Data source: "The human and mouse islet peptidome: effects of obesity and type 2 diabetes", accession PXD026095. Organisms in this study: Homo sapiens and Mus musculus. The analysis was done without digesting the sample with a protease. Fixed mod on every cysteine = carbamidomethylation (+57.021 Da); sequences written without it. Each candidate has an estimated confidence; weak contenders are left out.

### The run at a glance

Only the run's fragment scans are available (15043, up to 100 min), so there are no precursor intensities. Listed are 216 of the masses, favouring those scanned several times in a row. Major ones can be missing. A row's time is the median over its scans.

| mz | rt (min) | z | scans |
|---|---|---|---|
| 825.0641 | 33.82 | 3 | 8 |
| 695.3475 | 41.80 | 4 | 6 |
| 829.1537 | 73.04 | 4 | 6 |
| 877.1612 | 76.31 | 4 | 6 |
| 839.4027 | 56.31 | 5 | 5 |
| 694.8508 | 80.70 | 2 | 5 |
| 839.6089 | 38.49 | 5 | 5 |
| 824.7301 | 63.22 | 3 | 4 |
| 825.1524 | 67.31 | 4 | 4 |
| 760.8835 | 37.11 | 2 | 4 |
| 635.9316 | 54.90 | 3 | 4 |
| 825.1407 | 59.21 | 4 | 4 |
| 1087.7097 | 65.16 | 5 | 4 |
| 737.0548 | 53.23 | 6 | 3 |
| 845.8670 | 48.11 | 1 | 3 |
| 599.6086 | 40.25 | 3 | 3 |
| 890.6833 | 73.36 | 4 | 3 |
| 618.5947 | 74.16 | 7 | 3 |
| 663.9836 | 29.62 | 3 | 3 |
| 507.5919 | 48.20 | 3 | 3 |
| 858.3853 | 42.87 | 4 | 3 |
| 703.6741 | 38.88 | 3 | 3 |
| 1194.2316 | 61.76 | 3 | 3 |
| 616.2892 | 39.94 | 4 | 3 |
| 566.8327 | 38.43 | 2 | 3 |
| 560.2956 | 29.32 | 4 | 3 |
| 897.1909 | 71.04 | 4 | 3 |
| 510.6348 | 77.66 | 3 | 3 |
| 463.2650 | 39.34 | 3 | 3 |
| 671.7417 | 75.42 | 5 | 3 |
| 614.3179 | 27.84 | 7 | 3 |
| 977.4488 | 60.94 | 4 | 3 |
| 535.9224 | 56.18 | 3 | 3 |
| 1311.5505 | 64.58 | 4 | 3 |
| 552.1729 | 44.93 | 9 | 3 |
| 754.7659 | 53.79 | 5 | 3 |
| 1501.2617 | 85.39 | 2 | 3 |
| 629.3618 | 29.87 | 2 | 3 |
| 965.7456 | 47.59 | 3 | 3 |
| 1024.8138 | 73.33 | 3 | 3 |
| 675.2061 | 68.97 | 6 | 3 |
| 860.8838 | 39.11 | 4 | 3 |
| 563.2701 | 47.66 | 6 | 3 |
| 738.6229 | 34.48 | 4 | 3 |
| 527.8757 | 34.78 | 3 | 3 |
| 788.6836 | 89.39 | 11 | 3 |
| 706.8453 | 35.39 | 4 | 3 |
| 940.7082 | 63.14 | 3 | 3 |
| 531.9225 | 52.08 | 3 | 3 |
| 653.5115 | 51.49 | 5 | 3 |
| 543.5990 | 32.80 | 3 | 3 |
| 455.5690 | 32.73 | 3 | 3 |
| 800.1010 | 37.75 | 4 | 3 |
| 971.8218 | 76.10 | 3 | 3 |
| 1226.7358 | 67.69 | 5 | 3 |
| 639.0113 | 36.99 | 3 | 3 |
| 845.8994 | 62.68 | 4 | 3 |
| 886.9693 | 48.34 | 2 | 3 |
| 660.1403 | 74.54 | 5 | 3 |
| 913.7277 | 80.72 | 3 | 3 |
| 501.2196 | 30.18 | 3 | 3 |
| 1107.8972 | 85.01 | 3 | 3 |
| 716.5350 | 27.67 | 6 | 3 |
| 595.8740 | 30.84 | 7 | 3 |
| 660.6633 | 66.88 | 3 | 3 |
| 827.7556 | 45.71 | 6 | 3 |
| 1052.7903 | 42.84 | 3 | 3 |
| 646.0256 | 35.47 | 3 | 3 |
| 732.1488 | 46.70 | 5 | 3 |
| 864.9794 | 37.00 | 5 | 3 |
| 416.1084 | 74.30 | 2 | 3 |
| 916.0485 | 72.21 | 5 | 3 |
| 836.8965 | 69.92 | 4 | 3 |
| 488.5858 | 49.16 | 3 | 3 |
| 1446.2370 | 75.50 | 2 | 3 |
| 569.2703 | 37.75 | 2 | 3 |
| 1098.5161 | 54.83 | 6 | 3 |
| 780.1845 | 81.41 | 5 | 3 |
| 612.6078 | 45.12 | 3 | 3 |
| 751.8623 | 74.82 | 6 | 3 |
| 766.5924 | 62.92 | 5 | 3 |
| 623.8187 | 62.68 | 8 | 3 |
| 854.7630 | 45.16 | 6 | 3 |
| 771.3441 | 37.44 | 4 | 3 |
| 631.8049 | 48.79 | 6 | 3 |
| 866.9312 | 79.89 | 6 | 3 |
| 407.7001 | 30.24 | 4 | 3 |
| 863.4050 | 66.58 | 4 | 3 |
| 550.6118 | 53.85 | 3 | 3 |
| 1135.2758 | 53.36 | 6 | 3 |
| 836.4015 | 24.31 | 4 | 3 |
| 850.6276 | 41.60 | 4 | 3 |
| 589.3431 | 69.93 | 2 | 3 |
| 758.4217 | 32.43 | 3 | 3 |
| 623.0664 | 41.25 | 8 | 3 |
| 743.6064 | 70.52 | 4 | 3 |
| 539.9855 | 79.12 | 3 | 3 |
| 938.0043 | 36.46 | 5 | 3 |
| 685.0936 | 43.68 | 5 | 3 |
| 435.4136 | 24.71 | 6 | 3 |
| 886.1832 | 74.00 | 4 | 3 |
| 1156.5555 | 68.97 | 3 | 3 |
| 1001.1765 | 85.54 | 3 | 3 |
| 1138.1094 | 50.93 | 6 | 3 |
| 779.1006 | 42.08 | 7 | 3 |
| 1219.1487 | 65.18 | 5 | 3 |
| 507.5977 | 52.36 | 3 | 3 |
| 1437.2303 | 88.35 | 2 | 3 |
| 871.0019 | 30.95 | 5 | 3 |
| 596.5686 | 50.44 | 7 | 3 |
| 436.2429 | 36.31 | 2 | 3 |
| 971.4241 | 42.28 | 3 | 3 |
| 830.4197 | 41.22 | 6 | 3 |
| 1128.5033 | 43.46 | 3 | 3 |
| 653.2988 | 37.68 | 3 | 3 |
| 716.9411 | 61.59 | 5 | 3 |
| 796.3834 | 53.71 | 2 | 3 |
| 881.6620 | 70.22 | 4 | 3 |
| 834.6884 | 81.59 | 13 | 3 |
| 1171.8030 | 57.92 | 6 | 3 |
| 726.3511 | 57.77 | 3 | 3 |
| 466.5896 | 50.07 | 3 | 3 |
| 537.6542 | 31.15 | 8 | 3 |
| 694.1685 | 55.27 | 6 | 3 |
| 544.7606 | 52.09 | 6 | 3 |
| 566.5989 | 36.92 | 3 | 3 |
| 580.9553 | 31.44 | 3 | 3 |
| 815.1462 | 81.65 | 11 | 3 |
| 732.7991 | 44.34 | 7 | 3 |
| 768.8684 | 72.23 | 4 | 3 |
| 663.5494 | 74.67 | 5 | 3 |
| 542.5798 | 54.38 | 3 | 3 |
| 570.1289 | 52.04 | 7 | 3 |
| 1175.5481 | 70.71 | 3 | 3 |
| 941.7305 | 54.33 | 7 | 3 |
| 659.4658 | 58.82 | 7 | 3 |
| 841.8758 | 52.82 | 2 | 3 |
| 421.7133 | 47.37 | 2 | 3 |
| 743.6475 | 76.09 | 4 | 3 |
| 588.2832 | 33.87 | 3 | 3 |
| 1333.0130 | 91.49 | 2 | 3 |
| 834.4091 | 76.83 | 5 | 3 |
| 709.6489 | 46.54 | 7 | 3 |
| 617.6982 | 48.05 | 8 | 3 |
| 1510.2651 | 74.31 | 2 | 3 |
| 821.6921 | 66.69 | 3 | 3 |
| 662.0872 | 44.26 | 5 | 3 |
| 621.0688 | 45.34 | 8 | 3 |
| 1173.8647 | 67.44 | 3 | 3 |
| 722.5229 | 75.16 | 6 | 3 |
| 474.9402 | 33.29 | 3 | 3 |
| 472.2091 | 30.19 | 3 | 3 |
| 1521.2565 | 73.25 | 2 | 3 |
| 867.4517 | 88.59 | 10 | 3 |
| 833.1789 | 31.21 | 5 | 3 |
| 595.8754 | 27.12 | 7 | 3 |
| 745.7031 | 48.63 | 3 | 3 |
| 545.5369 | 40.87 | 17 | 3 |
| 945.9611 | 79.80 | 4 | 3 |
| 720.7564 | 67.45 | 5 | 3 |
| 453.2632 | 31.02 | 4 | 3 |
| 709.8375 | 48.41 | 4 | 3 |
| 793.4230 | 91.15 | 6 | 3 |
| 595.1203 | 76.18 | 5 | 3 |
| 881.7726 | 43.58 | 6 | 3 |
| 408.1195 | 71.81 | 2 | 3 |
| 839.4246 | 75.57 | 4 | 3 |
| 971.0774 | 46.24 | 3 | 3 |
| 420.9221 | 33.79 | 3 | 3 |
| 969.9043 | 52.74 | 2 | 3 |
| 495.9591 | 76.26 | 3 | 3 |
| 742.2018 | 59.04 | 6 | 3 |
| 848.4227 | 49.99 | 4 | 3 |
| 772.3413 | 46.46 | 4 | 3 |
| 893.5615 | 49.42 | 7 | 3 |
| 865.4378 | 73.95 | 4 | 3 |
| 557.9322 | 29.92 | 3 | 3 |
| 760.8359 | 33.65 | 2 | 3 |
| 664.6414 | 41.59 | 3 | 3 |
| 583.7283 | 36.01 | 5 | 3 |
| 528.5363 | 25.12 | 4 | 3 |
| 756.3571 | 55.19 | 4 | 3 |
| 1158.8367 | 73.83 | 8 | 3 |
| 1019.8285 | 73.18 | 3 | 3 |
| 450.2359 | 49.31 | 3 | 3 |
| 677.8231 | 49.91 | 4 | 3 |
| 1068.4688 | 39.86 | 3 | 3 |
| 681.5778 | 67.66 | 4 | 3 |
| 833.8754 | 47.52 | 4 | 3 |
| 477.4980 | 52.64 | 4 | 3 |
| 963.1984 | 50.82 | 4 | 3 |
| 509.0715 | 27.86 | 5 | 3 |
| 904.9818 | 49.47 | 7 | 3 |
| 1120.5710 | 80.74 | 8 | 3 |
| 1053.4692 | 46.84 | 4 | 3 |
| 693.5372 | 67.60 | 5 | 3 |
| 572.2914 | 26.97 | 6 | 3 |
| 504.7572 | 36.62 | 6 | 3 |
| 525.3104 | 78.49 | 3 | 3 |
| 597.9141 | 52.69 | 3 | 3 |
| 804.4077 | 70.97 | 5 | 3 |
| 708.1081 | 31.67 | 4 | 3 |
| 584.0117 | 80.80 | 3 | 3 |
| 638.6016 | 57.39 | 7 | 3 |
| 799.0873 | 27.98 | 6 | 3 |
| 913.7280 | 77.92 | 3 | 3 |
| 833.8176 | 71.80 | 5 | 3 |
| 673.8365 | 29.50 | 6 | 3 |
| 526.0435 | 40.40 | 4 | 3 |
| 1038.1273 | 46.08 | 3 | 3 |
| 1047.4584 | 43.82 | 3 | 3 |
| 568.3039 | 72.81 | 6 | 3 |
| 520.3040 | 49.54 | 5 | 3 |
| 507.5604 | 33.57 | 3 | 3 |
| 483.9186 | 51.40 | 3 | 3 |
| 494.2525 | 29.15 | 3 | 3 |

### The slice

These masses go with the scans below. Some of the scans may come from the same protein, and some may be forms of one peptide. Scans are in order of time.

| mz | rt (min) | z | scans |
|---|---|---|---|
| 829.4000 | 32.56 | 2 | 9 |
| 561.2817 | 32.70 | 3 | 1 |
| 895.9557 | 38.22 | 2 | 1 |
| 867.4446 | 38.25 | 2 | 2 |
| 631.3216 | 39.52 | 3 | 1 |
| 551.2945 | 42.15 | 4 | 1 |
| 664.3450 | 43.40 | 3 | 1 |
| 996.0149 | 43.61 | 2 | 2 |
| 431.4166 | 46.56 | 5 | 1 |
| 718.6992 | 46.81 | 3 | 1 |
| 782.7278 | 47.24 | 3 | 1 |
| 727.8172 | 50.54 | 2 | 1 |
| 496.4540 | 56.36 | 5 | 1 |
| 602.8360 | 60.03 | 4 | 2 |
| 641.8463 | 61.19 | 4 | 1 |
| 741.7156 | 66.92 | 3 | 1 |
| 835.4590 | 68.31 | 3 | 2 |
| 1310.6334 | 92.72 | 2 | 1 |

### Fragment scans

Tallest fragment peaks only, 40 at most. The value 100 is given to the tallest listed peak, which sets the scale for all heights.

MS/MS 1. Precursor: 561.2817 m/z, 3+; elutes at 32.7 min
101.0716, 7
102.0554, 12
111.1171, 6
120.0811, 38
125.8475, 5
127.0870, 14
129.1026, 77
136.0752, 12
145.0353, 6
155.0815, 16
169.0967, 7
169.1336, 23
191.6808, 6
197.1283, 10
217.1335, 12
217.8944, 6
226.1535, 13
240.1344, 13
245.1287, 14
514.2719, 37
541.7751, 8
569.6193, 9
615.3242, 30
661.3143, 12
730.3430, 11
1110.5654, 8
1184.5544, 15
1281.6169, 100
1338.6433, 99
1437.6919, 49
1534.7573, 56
Candidates, best first:
1. FPVGPPKNDDTPNRQ (99%)
From: Secretogranin-2 (SCG2, P13521, Homo sapiens)
Peaks accounted for: {"y4": 514.2719, "y5 +T": 615.3242, "y6 +D": 730.3430, "y10": 1184.5544, "y11 +P": 1281.6169, "y12 +G": 1338.6433, "y13 +V": 1437.6919, "y14 +P": 1534.7573, "b2 +FP": 245.1287, "y12-NH3++": 661.3143, "a2": 217.1335, "internal-GP-CO": 127.0870, "internal-GP": 155.0815, "internal-PV-CO": 169.1336, "internal-PV": 197.1283, "internal-PK": 226.1535, "immonium Q": 101.0716, "immonium F": 120.0811}

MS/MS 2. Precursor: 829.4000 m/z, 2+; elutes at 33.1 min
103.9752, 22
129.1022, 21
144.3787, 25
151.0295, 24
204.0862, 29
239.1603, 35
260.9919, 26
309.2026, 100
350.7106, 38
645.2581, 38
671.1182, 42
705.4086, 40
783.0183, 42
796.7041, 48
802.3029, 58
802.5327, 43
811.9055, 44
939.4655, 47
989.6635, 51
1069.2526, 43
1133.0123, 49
Candidates, best first: not identified

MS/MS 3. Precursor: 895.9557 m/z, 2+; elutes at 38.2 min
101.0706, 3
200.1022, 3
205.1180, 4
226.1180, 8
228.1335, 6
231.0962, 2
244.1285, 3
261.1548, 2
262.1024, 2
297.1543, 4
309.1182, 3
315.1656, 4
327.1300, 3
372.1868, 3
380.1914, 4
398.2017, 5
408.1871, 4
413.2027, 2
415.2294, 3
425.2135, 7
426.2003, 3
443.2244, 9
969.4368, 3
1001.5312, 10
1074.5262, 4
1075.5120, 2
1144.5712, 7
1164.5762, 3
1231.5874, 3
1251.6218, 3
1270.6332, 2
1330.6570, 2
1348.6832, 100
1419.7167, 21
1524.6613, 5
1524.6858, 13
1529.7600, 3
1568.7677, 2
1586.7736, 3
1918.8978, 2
Candidates, best first:
1. GSVQAPSYGARPVSSAASV (90%)
From: Keratin, type I cytoskeletal 18 (KRT18, P05783, Homo sapiens) (or a close relative)
Peaks accounted for: {"y2 +SV": 205.1180, "y11": 1001.5312, "y13 +SY": 1251.6218, "y14 +P": 1348.6832, "y15 +A": 1419.7167, "b3 +GSV": 244.1285, "b4 +Q": 372.1868, "b5 +A": 443.2244, "b11": 1074.5262, "b13 +PV": 1270.6332, "b17": 1586.7736, "y14-H2O": 1330.6570, "y16-H2O": 1529.7600, "b3-H2O": 226.1180, "b5-H2O": 425.2135, "b5-NH3": 426.2003, "b17-H2O": 1568.7677, "a5": 415.2294, "internal-QA": 200.1022, "internal-VQ": 228.1335, "internal-QAP": 297.1543, "internal-SVQ": 315.1656, "immonium Q": 101.0706}

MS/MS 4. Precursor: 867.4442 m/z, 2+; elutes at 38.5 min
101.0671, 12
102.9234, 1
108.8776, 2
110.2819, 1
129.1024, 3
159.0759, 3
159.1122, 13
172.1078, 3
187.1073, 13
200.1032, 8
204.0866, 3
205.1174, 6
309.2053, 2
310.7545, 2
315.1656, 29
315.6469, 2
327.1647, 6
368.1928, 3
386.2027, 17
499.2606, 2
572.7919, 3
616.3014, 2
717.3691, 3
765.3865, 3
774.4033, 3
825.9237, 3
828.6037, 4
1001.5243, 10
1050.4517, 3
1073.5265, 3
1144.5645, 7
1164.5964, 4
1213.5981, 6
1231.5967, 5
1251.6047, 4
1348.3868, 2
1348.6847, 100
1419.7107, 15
Compared with scan 3, the neutral mass is about 57.02 Da lighter. Recurring here: scan 3's y2, y11, y14 and y15. Moved by the same mass: scan 3's b3 to 187.1073 (b2 here), b4 to 315.1656 (b3 here), b5 to 386.2027 (b4 here).
Candidates, best first:
1. SVQAPSYGARPVSSAASV (90%)
From: Keratin, type I cytoskeletal 18 (KRT18, P05783, Homo sapiens) (or a close relative)
Peaks accounted for: {"y2 +SV": 205.1174, "y8": 717.3691, "y11 +GAR": 1001.5243, "y12 +Y": 1164.5964, "y14 +PS": 1348.6847, "y15 +A": 1419.7107, "b2 +SV": 187.1073, "b3 +Q": 315.1656, "b4 +A": 386.2027, "b16++": 765.3865, "b4-H2O": 368.1928, "a2": 159.1122, "internal-SA": 159.0759, "internal-QA-CO": 172.1078, "internal-QA": 200.1032}

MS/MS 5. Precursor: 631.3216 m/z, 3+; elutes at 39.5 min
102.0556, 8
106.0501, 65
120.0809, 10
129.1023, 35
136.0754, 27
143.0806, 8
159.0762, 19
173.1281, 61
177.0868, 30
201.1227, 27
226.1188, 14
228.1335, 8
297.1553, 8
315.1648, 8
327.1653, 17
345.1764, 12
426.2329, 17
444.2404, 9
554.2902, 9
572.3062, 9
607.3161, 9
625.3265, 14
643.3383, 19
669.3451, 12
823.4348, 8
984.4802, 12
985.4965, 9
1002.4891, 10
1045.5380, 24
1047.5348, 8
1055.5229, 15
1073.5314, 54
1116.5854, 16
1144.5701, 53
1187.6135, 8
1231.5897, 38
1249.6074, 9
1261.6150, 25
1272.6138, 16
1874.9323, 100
Candidates, best first:
1. SLGSVQAPSYGARPVSSAAS (90%)
From: Keratin, type I cytoskeletal 18 (KRT18, P05783, Homo sapiens) (or a close relative)
Peaks accounted for: {"y1 +S": 106.0501, "y2 +A": 177.0868, "y13": 1249.6074, "b2 +SL": 201.1227, "b4 +GS": 345.1764, "b5 +V": 444.2404, "b6 +Q": 572.3062, "b7 +A": 643.3383, "y2-H2O": 159.0762, "y11-H2O": 1047.5348, "y13-H2O": 1231.5897, "b4-H2O": 327.1653, "b5-H2O": 426.2329, "b6-H2O": 554.2902, "a2": 173.1281, "prec-H2O+++": 625.3265, "internal-AA": 143.0806, "internal-VQ": 228.1335, "internal-QAP": 297.1553, "internal-SVQ": 315.1648, "immonium Y": 136.0754}

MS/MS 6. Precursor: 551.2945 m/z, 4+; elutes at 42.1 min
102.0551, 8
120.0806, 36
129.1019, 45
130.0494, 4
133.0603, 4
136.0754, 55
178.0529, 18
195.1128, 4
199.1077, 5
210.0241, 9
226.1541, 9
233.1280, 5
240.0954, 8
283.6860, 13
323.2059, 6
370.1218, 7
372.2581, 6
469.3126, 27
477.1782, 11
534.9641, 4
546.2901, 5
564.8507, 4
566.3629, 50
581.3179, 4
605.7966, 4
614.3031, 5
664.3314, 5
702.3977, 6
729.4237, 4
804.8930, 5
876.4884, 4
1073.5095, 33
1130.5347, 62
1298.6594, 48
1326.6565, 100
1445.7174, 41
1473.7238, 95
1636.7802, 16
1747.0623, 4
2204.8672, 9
Candidates, best first:
1. SRGLRVCEDGPVFYPPPKK (90%)
From: Ribonuclease T2 (RNASET2, O00584, Homo sapiens)
Peaks accounted for: {"y3 +PKK": 372.2581, "y4 +P": 469.3126, "y5 +P": 566.3629, "y5++": 283.6860, "y6 +Y": 729.4237, "y7 +F": 876.4884, "b9": 1073.5095, "b10 +G": 1130.5347, "b11++ +P": 614.3031, "b12 +V": 1326.6565, "b13 +F": 1473.7238, "b14 +Y": 1636.7802, "y1-H2O": 129.1019, "a12": 1298.6594, "a13": 1445.7174, "internal-PP": 195.1128, "internal-PK": 226.1541, "internal-PPK": 323.2059, "immonium E": 102.0551, "immonium F": 120.0806, "immonium Y": 136.0754}

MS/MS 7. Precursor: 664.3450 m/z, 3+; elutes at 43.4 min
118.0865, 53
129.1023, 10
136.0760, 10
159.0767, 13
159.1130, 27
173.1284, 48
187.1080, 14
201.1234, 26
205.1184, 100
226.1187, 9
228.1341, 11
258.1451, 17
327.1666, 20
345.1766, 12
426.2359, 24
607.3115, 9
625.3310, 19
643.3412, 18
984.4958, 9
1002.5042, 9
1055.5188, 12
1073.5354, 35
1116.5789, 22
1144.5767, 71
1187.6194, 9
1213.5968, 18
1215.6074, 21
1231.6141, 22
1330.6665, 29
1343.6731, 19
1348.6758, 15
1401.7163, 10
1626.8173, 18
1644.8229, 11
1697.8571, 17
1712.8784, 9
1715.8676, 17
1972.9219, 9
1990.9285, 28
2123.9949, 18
Compared with scan 5, the neutral mass is about 99.07 Da heavier. Shared peaks include scan 5's b2, b4 and b7. Shifted by that mass: scan 5's y1 to 205.1184 (y2 here), y13 to 1348.6758 (y14 here).
Candidates, best first:
1. SLGSVQAPSYGARPVSSAASV (90%)
From: Keratin, type I cytoskeletal 18 (KRT18, P05783, Homo sapiens) (or a close relative)
Peaks accounted for: {"y1 +V": 118.0865, "y2 +S": 205.1184, "y14": 1348.6758, "b2 +SL": 201.1234, "b3 +G": 258.1451, "b4 +S": 345.1766, "b7 +VQA": 643.3412, "b17": 1644.8229, "b18 +A": 1715.8676, "y2-H2O": 187.1080, "y14-H2O": 1330.6665, "y15-H2O": 1401.7163, "b4-H2O": 327.1666, "b5-H2O": 426.2359, "b7-H2O": 625.3310, "b17-H2O": 1626.8173, "b18-H2O": 1697.8571, "a2": 173.1284, "internal-SA": 159.0767, "internal-VQ": 228.1341, "immonium Y": 136.0760}

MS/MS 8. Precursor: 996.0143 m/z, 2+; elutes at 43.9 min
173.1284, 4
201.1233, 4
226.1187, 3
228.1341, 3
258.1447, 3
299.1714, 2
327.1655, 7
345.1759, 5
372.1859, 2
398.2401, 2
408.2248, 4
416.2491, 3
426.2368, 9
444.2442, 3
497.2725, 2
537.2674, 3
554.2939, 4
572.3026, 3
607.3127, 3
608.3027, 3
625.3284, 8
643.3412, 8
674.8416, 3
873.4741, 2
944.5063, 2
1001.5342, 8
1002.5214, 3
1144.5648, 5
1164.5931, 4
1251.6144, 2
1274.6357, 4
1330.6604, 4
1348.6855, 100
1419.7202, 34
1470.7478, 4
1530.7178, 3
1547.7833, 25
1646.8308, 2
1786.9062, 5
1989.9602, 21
Same neutral mass as scan 7, at another charge and at about the same time. Shared peaks include that scan's b2, b3, b4, b7 and y14.
Candidates, best first:
1. SLGSVQAPSYGARPVSSAASV (99%)
From: Keratin, type I cytoskeletal 18 (KRT18, P05783, Homo sapiens) (or a close relative)
Peaks accounted for: {"y9": 873.4741, "y10 +A": 944.5063, "y11 +G": 1001.5342, "y12 +Y": 1164.5931, "y13 +S": 1251.6144, "y14 +P": 1348.6855, "y14++": 674.8416, "y15 +A": 1419.7202, "y16 +Q": 1547.7833, "y17 +V": 1646.8308, "b2 +SL": 201.1233, "b3 +G": 258.1447, "b4 +S": 345.1759, "b5 +V": 444.2442, "b6 +Q": 572.3026, "b7 +A": 643.3412, "b13": 1274.6357, "b15 +PV": 1470.7478, "b19": 1786.9062, "y14-H2O": 1330.6604, "b4-H2O": 327.1655, "b5-H2O": 426.2368, "b6-H2O": 554.2939, "b7-H2O": 625.3284, "a2": 173.1284, "a5": 416.2491, "internal-VQ": 228.1341, "internal-VQA": 299.1714, "internal-GSVQ": 372.1859}

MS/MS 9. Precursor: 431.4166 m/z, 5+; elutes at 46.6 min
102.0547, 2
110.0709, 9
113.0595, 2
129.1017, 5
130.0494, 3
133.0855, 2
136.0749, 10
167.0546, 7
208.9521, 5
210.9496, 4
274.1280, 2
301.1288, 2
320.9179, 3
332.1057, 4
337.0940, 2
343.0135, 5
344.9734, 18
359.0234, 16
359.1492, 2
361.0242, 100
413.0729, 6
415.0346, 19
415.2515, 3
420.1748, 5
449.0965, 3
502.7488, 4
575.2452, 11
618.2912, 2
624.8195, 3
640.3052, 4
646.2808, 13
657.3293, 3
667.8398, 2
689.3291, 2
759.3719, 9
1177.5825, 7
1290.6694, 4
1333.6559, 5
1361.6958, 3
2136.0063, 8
Candidates, best first:
1. HYHHALPPSRHYPGREAQ (90%)
From: Neurosecretory protein VGF (VGF, O15240, Homo sapiens)
Peaks accounted for: {"y6": 657.3293, "b2 +HY": 301.1288, "b4 +HH": 575.2452, "b5 +A": 646.2808, "b6 +L": 759.3719, "b11": 1333.6559, "y1-NH3": 130.0494, "y6-NH3": 640.3052, "y12-NH3++": 689.3291, "b3-H2O": 420.1748, "a5": 618.2912, "immonium E": 102.0547, "immonium H": 110.0709, "immonium Y": 136.0749}

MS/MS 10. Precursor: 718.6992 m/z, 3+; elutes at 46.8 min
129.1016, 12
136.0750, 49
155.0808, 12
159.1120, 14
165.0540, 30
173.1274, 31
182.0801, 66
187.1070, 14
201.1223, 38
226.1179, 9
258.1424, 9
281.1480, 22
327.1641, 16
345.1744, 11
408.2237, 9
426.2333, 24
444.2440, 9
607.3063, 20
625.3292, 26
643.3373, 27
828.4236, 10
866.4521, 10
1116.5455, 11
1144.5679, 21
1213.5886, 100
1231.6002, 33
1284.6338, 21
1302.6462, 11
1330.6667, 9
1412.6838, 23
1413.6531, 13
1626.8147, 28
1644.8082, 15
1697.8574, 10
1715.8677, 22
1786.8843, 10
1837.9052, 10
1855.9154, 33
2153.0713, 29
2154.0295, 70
Against scan 8, the neutral mass is about 163.06 Da heavier. Shared peaks include that scan's b2, b3, b4, b5, b7 and b19.
Candidates, best first:
1. SLGSVQAPSYGARPVSSAASVY (90%)
From: Keratin, type I cytoskeletal 18 (KRT18, P05783, Homo sapiens) (or a close relative)
Peaks accounted for: {"y1 +Y": 182.0801, "y2 +V": 281.1480, "b2 +SL": 201.1223, "b3 +G": 258.1424, "b4 +S": 345.1744, "b5 +V": 444.2440, "b7 +QA": 643.3373, "b17": 1644.8082, "b18 +A": 1715.8677, "b19 +A": 1786.8843, "b4-H2O": 327.1641, "b5-H2O": 426.2333, "b7-H2O": 625.3292, "b17-H2O": 1626.8147, "b18-H2O": 1697.8574, "b20-H2O": 1855.9154, "a2": 173.1274, "internal-SV-CO": 159.1120, "internal-SV": 187.1070, "immonium Y": 136.0750}

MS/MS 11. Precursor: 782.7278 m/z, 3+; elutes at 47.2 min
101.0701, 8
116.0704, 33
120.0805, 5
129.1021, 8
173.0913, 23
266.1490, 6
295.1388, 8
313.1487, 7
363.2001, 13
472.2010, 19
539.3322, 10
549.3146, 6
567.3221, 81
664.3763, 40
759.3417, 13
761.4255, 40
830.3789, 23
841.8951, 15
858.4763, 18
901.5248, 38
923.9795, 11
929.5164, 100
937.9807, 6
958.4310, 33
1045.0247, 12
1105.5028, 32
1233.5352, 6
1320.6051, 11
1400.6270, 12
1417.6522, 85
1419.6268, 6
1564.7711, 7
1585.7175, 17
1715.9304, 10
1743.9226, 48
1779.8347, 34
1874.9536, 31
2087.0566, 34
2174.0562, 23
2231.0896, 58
Candidates, best first:
1. ERAPLPPPAPSQFQARMPDSGP (99%)
From: Neurosecretory protein VGF (VGF, O15240, Homo sapiens)
Peaks accounted for: {"y1 +P": 116.0704, "y2 +G": 173.0913, "y5 +PDS": 472.2010, "y7 +RM": 759.3417, "y8 +A": 830.3789, "y9 +Q": 958.4310, "y10 +F": 1105.5028, "y12 +SQ": 1320.6051, "y13 +P": 1417.6522, "y15 +PA": 1585.7175, "y16++ +P": 841.8951, "y17 +P": 1779.8347, "b5": 567.3221, "b6 +P": 664.3763, "b7 +P": 761.4255, "b8 +P": 858.4763, "b9 +A": 929.5164, "b16": 1743.9226, "b17 +M": 1874.9536, "b17++": 937.9807, "b19 +PD": 2087.0566, "b20 +S": 2174.0562, "b21 +G": 2231.0896, "y13-NH3": 1400.6270, "b5-H2O": 549.3146, "a9": 901.5248, "a16": 1715.9304, "internal-PPA": 266.1490, "internal-PSQ-H2O": 295.1388, "internal-PSQ": 313.1487, "internal-PPPA": 363.2001, "immonium Q": 101.0701, "immonium F": 120.0805}

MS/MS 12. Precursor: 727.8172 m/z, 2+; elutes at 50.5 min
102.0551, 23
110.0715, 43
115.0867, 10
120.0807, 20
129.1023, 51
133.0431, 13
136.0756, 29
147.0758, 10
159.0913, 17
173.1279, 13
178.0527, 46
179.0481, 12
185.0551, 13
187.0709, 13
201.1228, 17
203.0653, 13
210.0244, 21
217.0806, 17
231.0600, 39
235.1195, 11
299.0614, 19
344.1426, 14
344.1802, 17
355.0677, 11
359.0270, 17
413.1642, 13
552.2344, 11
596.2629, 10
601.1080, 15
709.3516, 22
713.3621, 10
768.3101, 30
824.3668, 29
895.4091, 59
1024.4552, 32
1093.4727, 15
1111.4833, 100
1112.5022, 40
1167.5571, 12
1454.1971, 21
Candidates, best first:
1. DDISEADLDHPDL (99%)
From: Secretogranin-2 (SCG2, P13521, Homo sapiens)
Peaks accounted for: {"y3 +PDL": 344.1802, "y5 +DH": 596.2629, "y6 +L": 709.3516, "y7 +D": 824.3668, "y8 +A": 895.4091, "y9 +E": 1024.4552, "y10 +S": 1111.4833, "b2 +DD": 231.0600, "b3 +I": 344.1426, "y10-H2O": 1093.4727, "b4-H2O": 413.1642, "a2": 203.0653, "internal-IS-CO": 173.1279, "internal-AD": 187.0709, "internal-IS": 201.1228, "internal-SE": 217.0806, "internal-HP": 235.1195, "immonium E": 102.0551, "immonium H": 110.0715}

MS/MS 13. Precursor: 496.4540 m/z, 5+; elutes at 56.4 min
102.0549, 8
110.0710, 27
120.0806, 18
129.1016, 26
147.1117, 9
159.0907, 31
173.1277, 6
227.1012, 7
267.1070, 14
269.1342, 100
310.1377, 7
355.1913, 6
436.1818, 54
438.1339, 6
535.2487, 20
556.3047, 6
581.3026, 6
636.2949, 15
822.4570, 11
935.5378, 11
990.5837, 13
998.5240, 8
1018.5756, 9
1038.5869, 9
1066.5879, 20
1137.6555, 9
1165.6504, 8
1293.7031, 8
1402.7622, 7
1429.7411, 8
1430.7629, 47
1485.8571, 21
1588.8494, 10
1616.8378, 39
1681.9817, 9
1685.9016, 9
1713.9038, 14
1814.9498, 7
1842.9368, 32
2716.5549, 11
Candidates, best first:
1. HEWKKLIMVQHWPETVCEK (99%)
From: Ribonuclease T2 (RNASET2, O00584, Homo sapiens)
Peaks accounted for: {"y1 +K": 147.1117, "y3 +CE": 436.1818, "y4 +V": 535.2487, "y5 +T": 636.2949, "b2 +HE": 267.1070, "b5++ +WKK": 355.1913, "b6 +L": 822.4570, "b7 +I": 935.5378, "b8 +M": 1066.5879, "b9 +V": 1165.6504, "b10 +Q": 1293.7031, "b11 +H": 1430.7629, "b12 +W": 1616.8378, "b13 +P": 1713.9038, "b14 +E": 1842.9368, "y1-H2O": 129.1016, "y5-NH3++": 310.1377, "a8": 1038.5869, "a9": 1137.6555, "a11": 1402.7622, "a12": 1588.8494, "a13": 1685.9016, "a14": 1814.9498, "internal-PE": 227.1012, "immonium E": 102.0549, "immonium H": 110.0710, "immonium W": 159.0907}

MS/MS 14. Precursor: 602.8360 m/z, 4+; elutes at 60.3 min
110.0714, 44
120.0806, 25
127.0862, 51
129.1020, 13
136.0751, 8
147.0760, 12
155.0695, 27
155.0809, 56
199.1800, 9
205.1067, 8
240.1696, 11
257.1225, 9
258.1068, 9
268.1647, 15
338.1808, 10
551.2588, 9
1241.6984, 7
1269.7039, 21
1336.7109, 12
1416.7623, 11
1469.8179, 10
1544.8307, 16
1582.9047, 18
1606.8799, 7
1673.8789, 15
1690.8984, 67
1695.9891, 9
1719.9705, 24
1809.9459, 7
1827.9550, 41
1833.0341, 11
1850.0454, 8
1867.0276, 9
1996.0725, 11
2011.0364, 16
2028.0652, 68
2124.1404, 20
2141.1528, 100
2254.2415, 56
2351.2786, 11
Candidates, best first:
1. GPIITVHPKEIRTFFIHFQQ (90%)
From: Epididymis-specific alpha-mannosidase (MAN2B2, Q9Y2E5, Homo sapiens)
Peaks accounted for: {"y1 +Q": 147.0760, "y10": 1336.7109, "y13 +PKE": 1690.8984, "y14 +H": 1827.9550, "y16 +TV": 2028.0652, "y17 +I": 2141.1528, "y18 +I": 2254.2415, "y19 +P": 2351.2786, "b2 +GP": 155.0809, "b3 +I": 268.1647, "b16": 1850.0454, "y2-H2O": 257.1225, "y2-NH3": 258.1068, "y13-NH3": 1673.8789, "y14-H2O": 1809.9459, "y16-NH3": 2011.0364, "y17-NH3": 2124.1404, "b16-NH3": 1833.0341, "a2": 127.0862, "a3": 240.1696, "internal-TVH": 338.1808, "immonium H": 110.0714, "immonium F": 120.0806}

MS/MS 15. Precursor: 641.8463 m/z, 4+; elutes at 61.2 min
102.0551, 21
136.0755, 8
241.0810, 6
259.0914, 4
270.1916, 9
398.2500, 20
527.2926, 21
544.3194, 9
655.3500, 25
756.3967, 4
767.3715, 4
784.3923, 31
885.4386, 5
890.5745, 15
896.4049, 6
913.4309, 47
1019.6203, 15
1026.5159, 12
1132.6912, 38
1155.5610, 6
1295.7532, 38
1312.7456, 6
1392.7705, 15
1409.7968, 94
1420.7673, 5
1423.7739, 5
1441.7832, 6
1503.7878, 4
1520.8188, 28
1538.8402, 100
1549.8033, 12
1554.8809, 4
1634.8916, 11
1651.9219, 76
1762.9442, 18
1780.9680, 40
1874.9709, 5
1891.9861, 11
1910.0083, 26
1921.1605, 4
Candidates, best first:
1. RLQEQEELENYIEHVLLRRP (99%)
From: Neurosecretory protein VGF (VGF, O15240, Homo sapiens)
Peaks accounted for: {"y9": 1132.6912, "y10 +Y": 1295.7532, "y11 +N": 1409.7968, "y12 +E": 1538.8402, "y13 +L": 1651.9219, "y14 +E": 1780.9680, "y15 +E": 1910.0083, "b2 +RL": 270.1916, "b3 +Q": 398.2500, "b4 +E": 527.2926, "b5 +Q": 655.3500, "b6 +E": 784.3923, "b7 +E": 913.4309, "b8 +L": 1026.5159, "b9 +E": 1155.5610, "y11-NH3": 1392.7705, "y12-H2O": 1520.8188, "y13-NH3": 1634.8916, "y14-H2O": 1762.9442, "y15-H2O": 1891.9861, "b6-NH3": 767.3715, "b7-NH3": 896.4049, "a6": 756.3967, "a7": 885.4386, "internal-EE-H2O": 241.0810, "internal-EE": 259.0914, "immonium E": 102.0551, "immonium Y": 136.0755}

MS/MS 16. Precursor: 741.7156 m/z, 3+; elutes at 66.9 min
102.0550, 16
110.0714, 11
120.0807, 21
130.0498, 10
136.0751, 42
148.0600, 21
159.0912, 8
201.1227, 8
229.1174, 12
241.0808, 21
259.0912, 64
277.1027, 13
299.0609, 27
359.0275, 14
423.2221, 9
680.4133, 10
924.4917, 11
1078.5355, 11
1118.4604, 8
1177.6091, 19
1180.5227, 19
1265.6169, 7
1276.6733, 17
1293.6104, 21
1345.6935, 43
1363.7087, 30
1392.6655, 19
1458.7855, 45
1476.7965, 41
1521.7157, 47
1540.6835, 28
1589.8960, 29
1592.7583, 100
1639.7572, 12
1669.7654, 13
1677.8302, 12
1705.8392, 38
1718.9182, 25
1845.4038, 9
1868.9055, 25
Candidates, best first:
1. STKLHLPADDVVSIIEEVEE (99%)
From: Neurosecretory protein VGF (VGF, O15240, Homo sapiens)
Peaks accounted for: {"y1 +E": 148.0600, "y2 +E": 277.1027, "b3++ +STK": 159.0912, "b6 +LHL": 680.4133, "b10": 1078.5355, "b11 +V": 1177.6091, "b12 +V": 1276.6733, "b13 +S": 1363.7087, "b14 +I": 1476.7965, "b15 +I": 1589.8960, "b16 +E": 1718.9182, "b17++ +E": 924.4917, "y1-H2O": 130.0498, "y2-H2O": 259.0912, "b13-H2O": 1345.6935, "b14-H2O": 1458.7855, "internal-SI": 201.1227, "internal-EV": 229.1174, "immonium E": 102.0550, "immonium H": 110.0714}

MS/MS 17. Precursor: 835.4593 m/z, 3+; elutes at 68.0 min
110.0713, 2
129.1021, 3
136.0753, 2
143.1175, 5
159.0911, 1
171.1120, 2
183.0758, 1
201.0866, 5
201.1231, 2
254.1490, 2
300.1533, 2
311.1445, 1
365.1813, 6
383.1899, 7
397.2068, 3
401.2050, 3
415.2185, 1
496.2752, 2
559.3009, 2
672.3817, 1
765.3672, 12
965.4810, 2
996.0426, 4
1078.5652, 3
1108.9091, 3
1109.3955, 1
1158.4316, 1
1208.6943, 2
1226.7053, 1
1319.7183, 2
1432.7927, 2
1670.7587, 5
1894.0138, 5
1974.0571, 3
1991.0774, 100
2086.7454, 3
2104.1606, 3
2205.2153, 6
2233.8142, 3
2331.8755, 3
Candidates, best first:
1. EAVTLPPNLHLQILSIPGWRYS (90%)
From: Epididymis-specific alpha-mannosidase (MAN2B2, Q9Y2E5, Homo sapiens)
Peaks accounted for: {"y6": 765.3672, "y6++": 383.1899, "y8 +SI": 965.4810, "y9 +L": 1078.5652, "y11 +QI": 1319.7183, "y12 +L": 1432.7927, "y16": 1894.0138, "y17 +P": 1991.0774, "y17++": 996.0426, "y18 +L": 2104.1606, "y19 +T": 2205.2153, "b2 +EA": 201.0866, "b3 +V": 300.1533, "b4 +T": 401.2050, "y17-NH3": 1974.0571, "b2-H2O": 183.0758, "b5-H2O": 496.2752, "internal-AV-CO": 143.1175, "internal-AV": 171.1120, "internal-VT": 201.1231, "internal-PPNLH": 559.3009, "internal-PPNLHL": 672.3817, "immonium H": 110.0713, "immonium Y": 136.0753, "immonium W": 159.0911}

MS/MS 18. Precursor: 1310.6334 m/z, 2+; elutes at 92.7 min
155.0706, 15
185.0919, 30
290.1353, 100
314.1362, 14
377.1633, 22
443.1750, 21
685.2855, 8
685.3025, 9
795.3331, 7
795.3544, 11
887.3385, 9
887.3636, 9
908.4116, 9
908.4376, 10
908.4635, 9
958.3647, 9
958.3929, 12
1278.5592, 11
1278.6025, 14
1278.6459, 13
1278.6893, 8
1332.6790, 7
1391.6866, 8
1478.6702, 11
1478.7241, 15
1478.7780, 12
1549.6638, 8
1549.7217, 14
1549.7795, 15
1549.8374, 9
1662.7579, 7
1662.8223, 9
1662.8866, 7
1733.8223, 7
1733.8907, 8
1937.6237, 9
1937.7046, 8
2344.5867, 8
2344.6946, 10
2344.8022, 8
Candidates, best first:
1. SDPSEELEALASLLQELRDFSPSS (90%)
From: Neurosecretory protein VGF (VGF, O15240, Homo sapiens)
Peaks accounted for: {"y3 +PSS": 290.1353, "y4 +S": 377.1633, "y7 +RDF": 795.3544, "y8 +L": 908.4376, "y11 +LQE": 1278.6459, "y12 +L": 1391.6866, "y13 +S": 1478.7241, "y14 +A": 1549.7795, "y15 +L": 1662.8866, "y16 +A": 1733.8907, "b8": 887.3636, "b9 +A": 958.3929, "internal-PS": 185.0919, "internal-PSEE": 443.1750, "internal-PSEELE": 685.3025}

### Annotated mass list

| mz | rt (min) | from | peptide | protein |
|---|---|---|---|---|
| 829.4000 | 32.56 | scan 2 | no label | - |
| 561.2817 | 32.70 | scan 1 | FPVGPPKNDDTPNRQ | SCG2 |
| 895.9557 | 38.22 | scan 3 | GSVQAPSYGARPVSSAASV | KRT18 (or a close relative) |
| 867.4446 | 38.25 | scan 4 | SVQAPSYGARPVSSAASV | KRT18 (or a close relative) |
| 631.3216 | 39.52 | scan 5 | SLGSVQAPSYGARPVSSAAS | KRT18 (or a close relative) |
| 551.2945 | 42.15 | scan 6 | SRGLRVCEDGPVFYPPPKK | RNASET2 |
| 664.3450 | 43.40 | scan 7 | SLGSVQAPSYGARPVSSAASV | KRT18 (or a close relative) |
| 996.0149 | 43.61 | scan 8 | SLGSVQAPSYGARPVSSAASV | KRT18 (or a close relative) |
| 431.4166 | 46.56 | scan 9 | HYHHALPPSRHYPGREAQ | VGF |
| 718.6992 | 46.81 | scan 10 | SLGSVQAPSYGARPVSSAASVY | KRT18 (or a close relative) |
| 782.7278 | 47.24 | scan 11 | ERAPLPPPAPSQFQARMPDSGP | VGF |
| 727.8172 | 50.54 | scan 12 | DDISEADLDHPDL | SCG2 |
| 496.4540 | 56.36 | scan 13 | HEWKKLIMVQHWPETVCEK | RNASET2 |
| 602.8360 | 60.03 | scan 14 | GPIITVHPKEIRTFFIHFQQ | MAN2B2 |
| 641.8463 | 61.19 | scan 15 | RLQEQEELENYIEHVLLRRP | VGF |
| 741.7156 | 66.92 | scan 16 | STKLHLPADDVVSIIEEVEE | VGF |
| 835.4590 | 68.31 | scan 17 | EAVTLPPNLHLQILSIPGWRYS | MAN2B2 |
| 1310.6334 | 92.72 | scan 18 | SDPSEELEALASLLQELRDFSPSS | VGF |

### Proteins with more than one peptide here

- Scans 1 and 12: 2 peptides of Secretogranin-2 (SCG2, P13521, Homo sapiens). These scans cover residues 392-404 and 569-583 of its 617 residues.
- Scans 3, 4, 5, 7, 8 and 10: 5 peptides of Keratin, type I cytoskeletal 18 (KRT18, P05783, Homo sapiens). These scans cover residues 15-36 of its 430 residues.
- Scans 6 and 13: 2 peptides of Ribonuclease T2 (RNASET2, O00584, Homo sapiens). These scans cover residues 32-50 and 235-253 of its 256 residues.
- Scans 9, 11, 15, 16 and 18: 5 peptides of Neurosecretory protein VGF (VGF, O15240, Homo sapiens). These scans cover residues 150-173, 219-240, 459-478, 565-582 and 596-615 of its 615 residues.
- Scans 14 and 17: 2 peptides of Epididymis-specific alpha-mannosidase (MAN2B2, Q9Y2E5, Homo sapiens). These scans cover residues 867-888 and 989-1008 of its 1009 residues.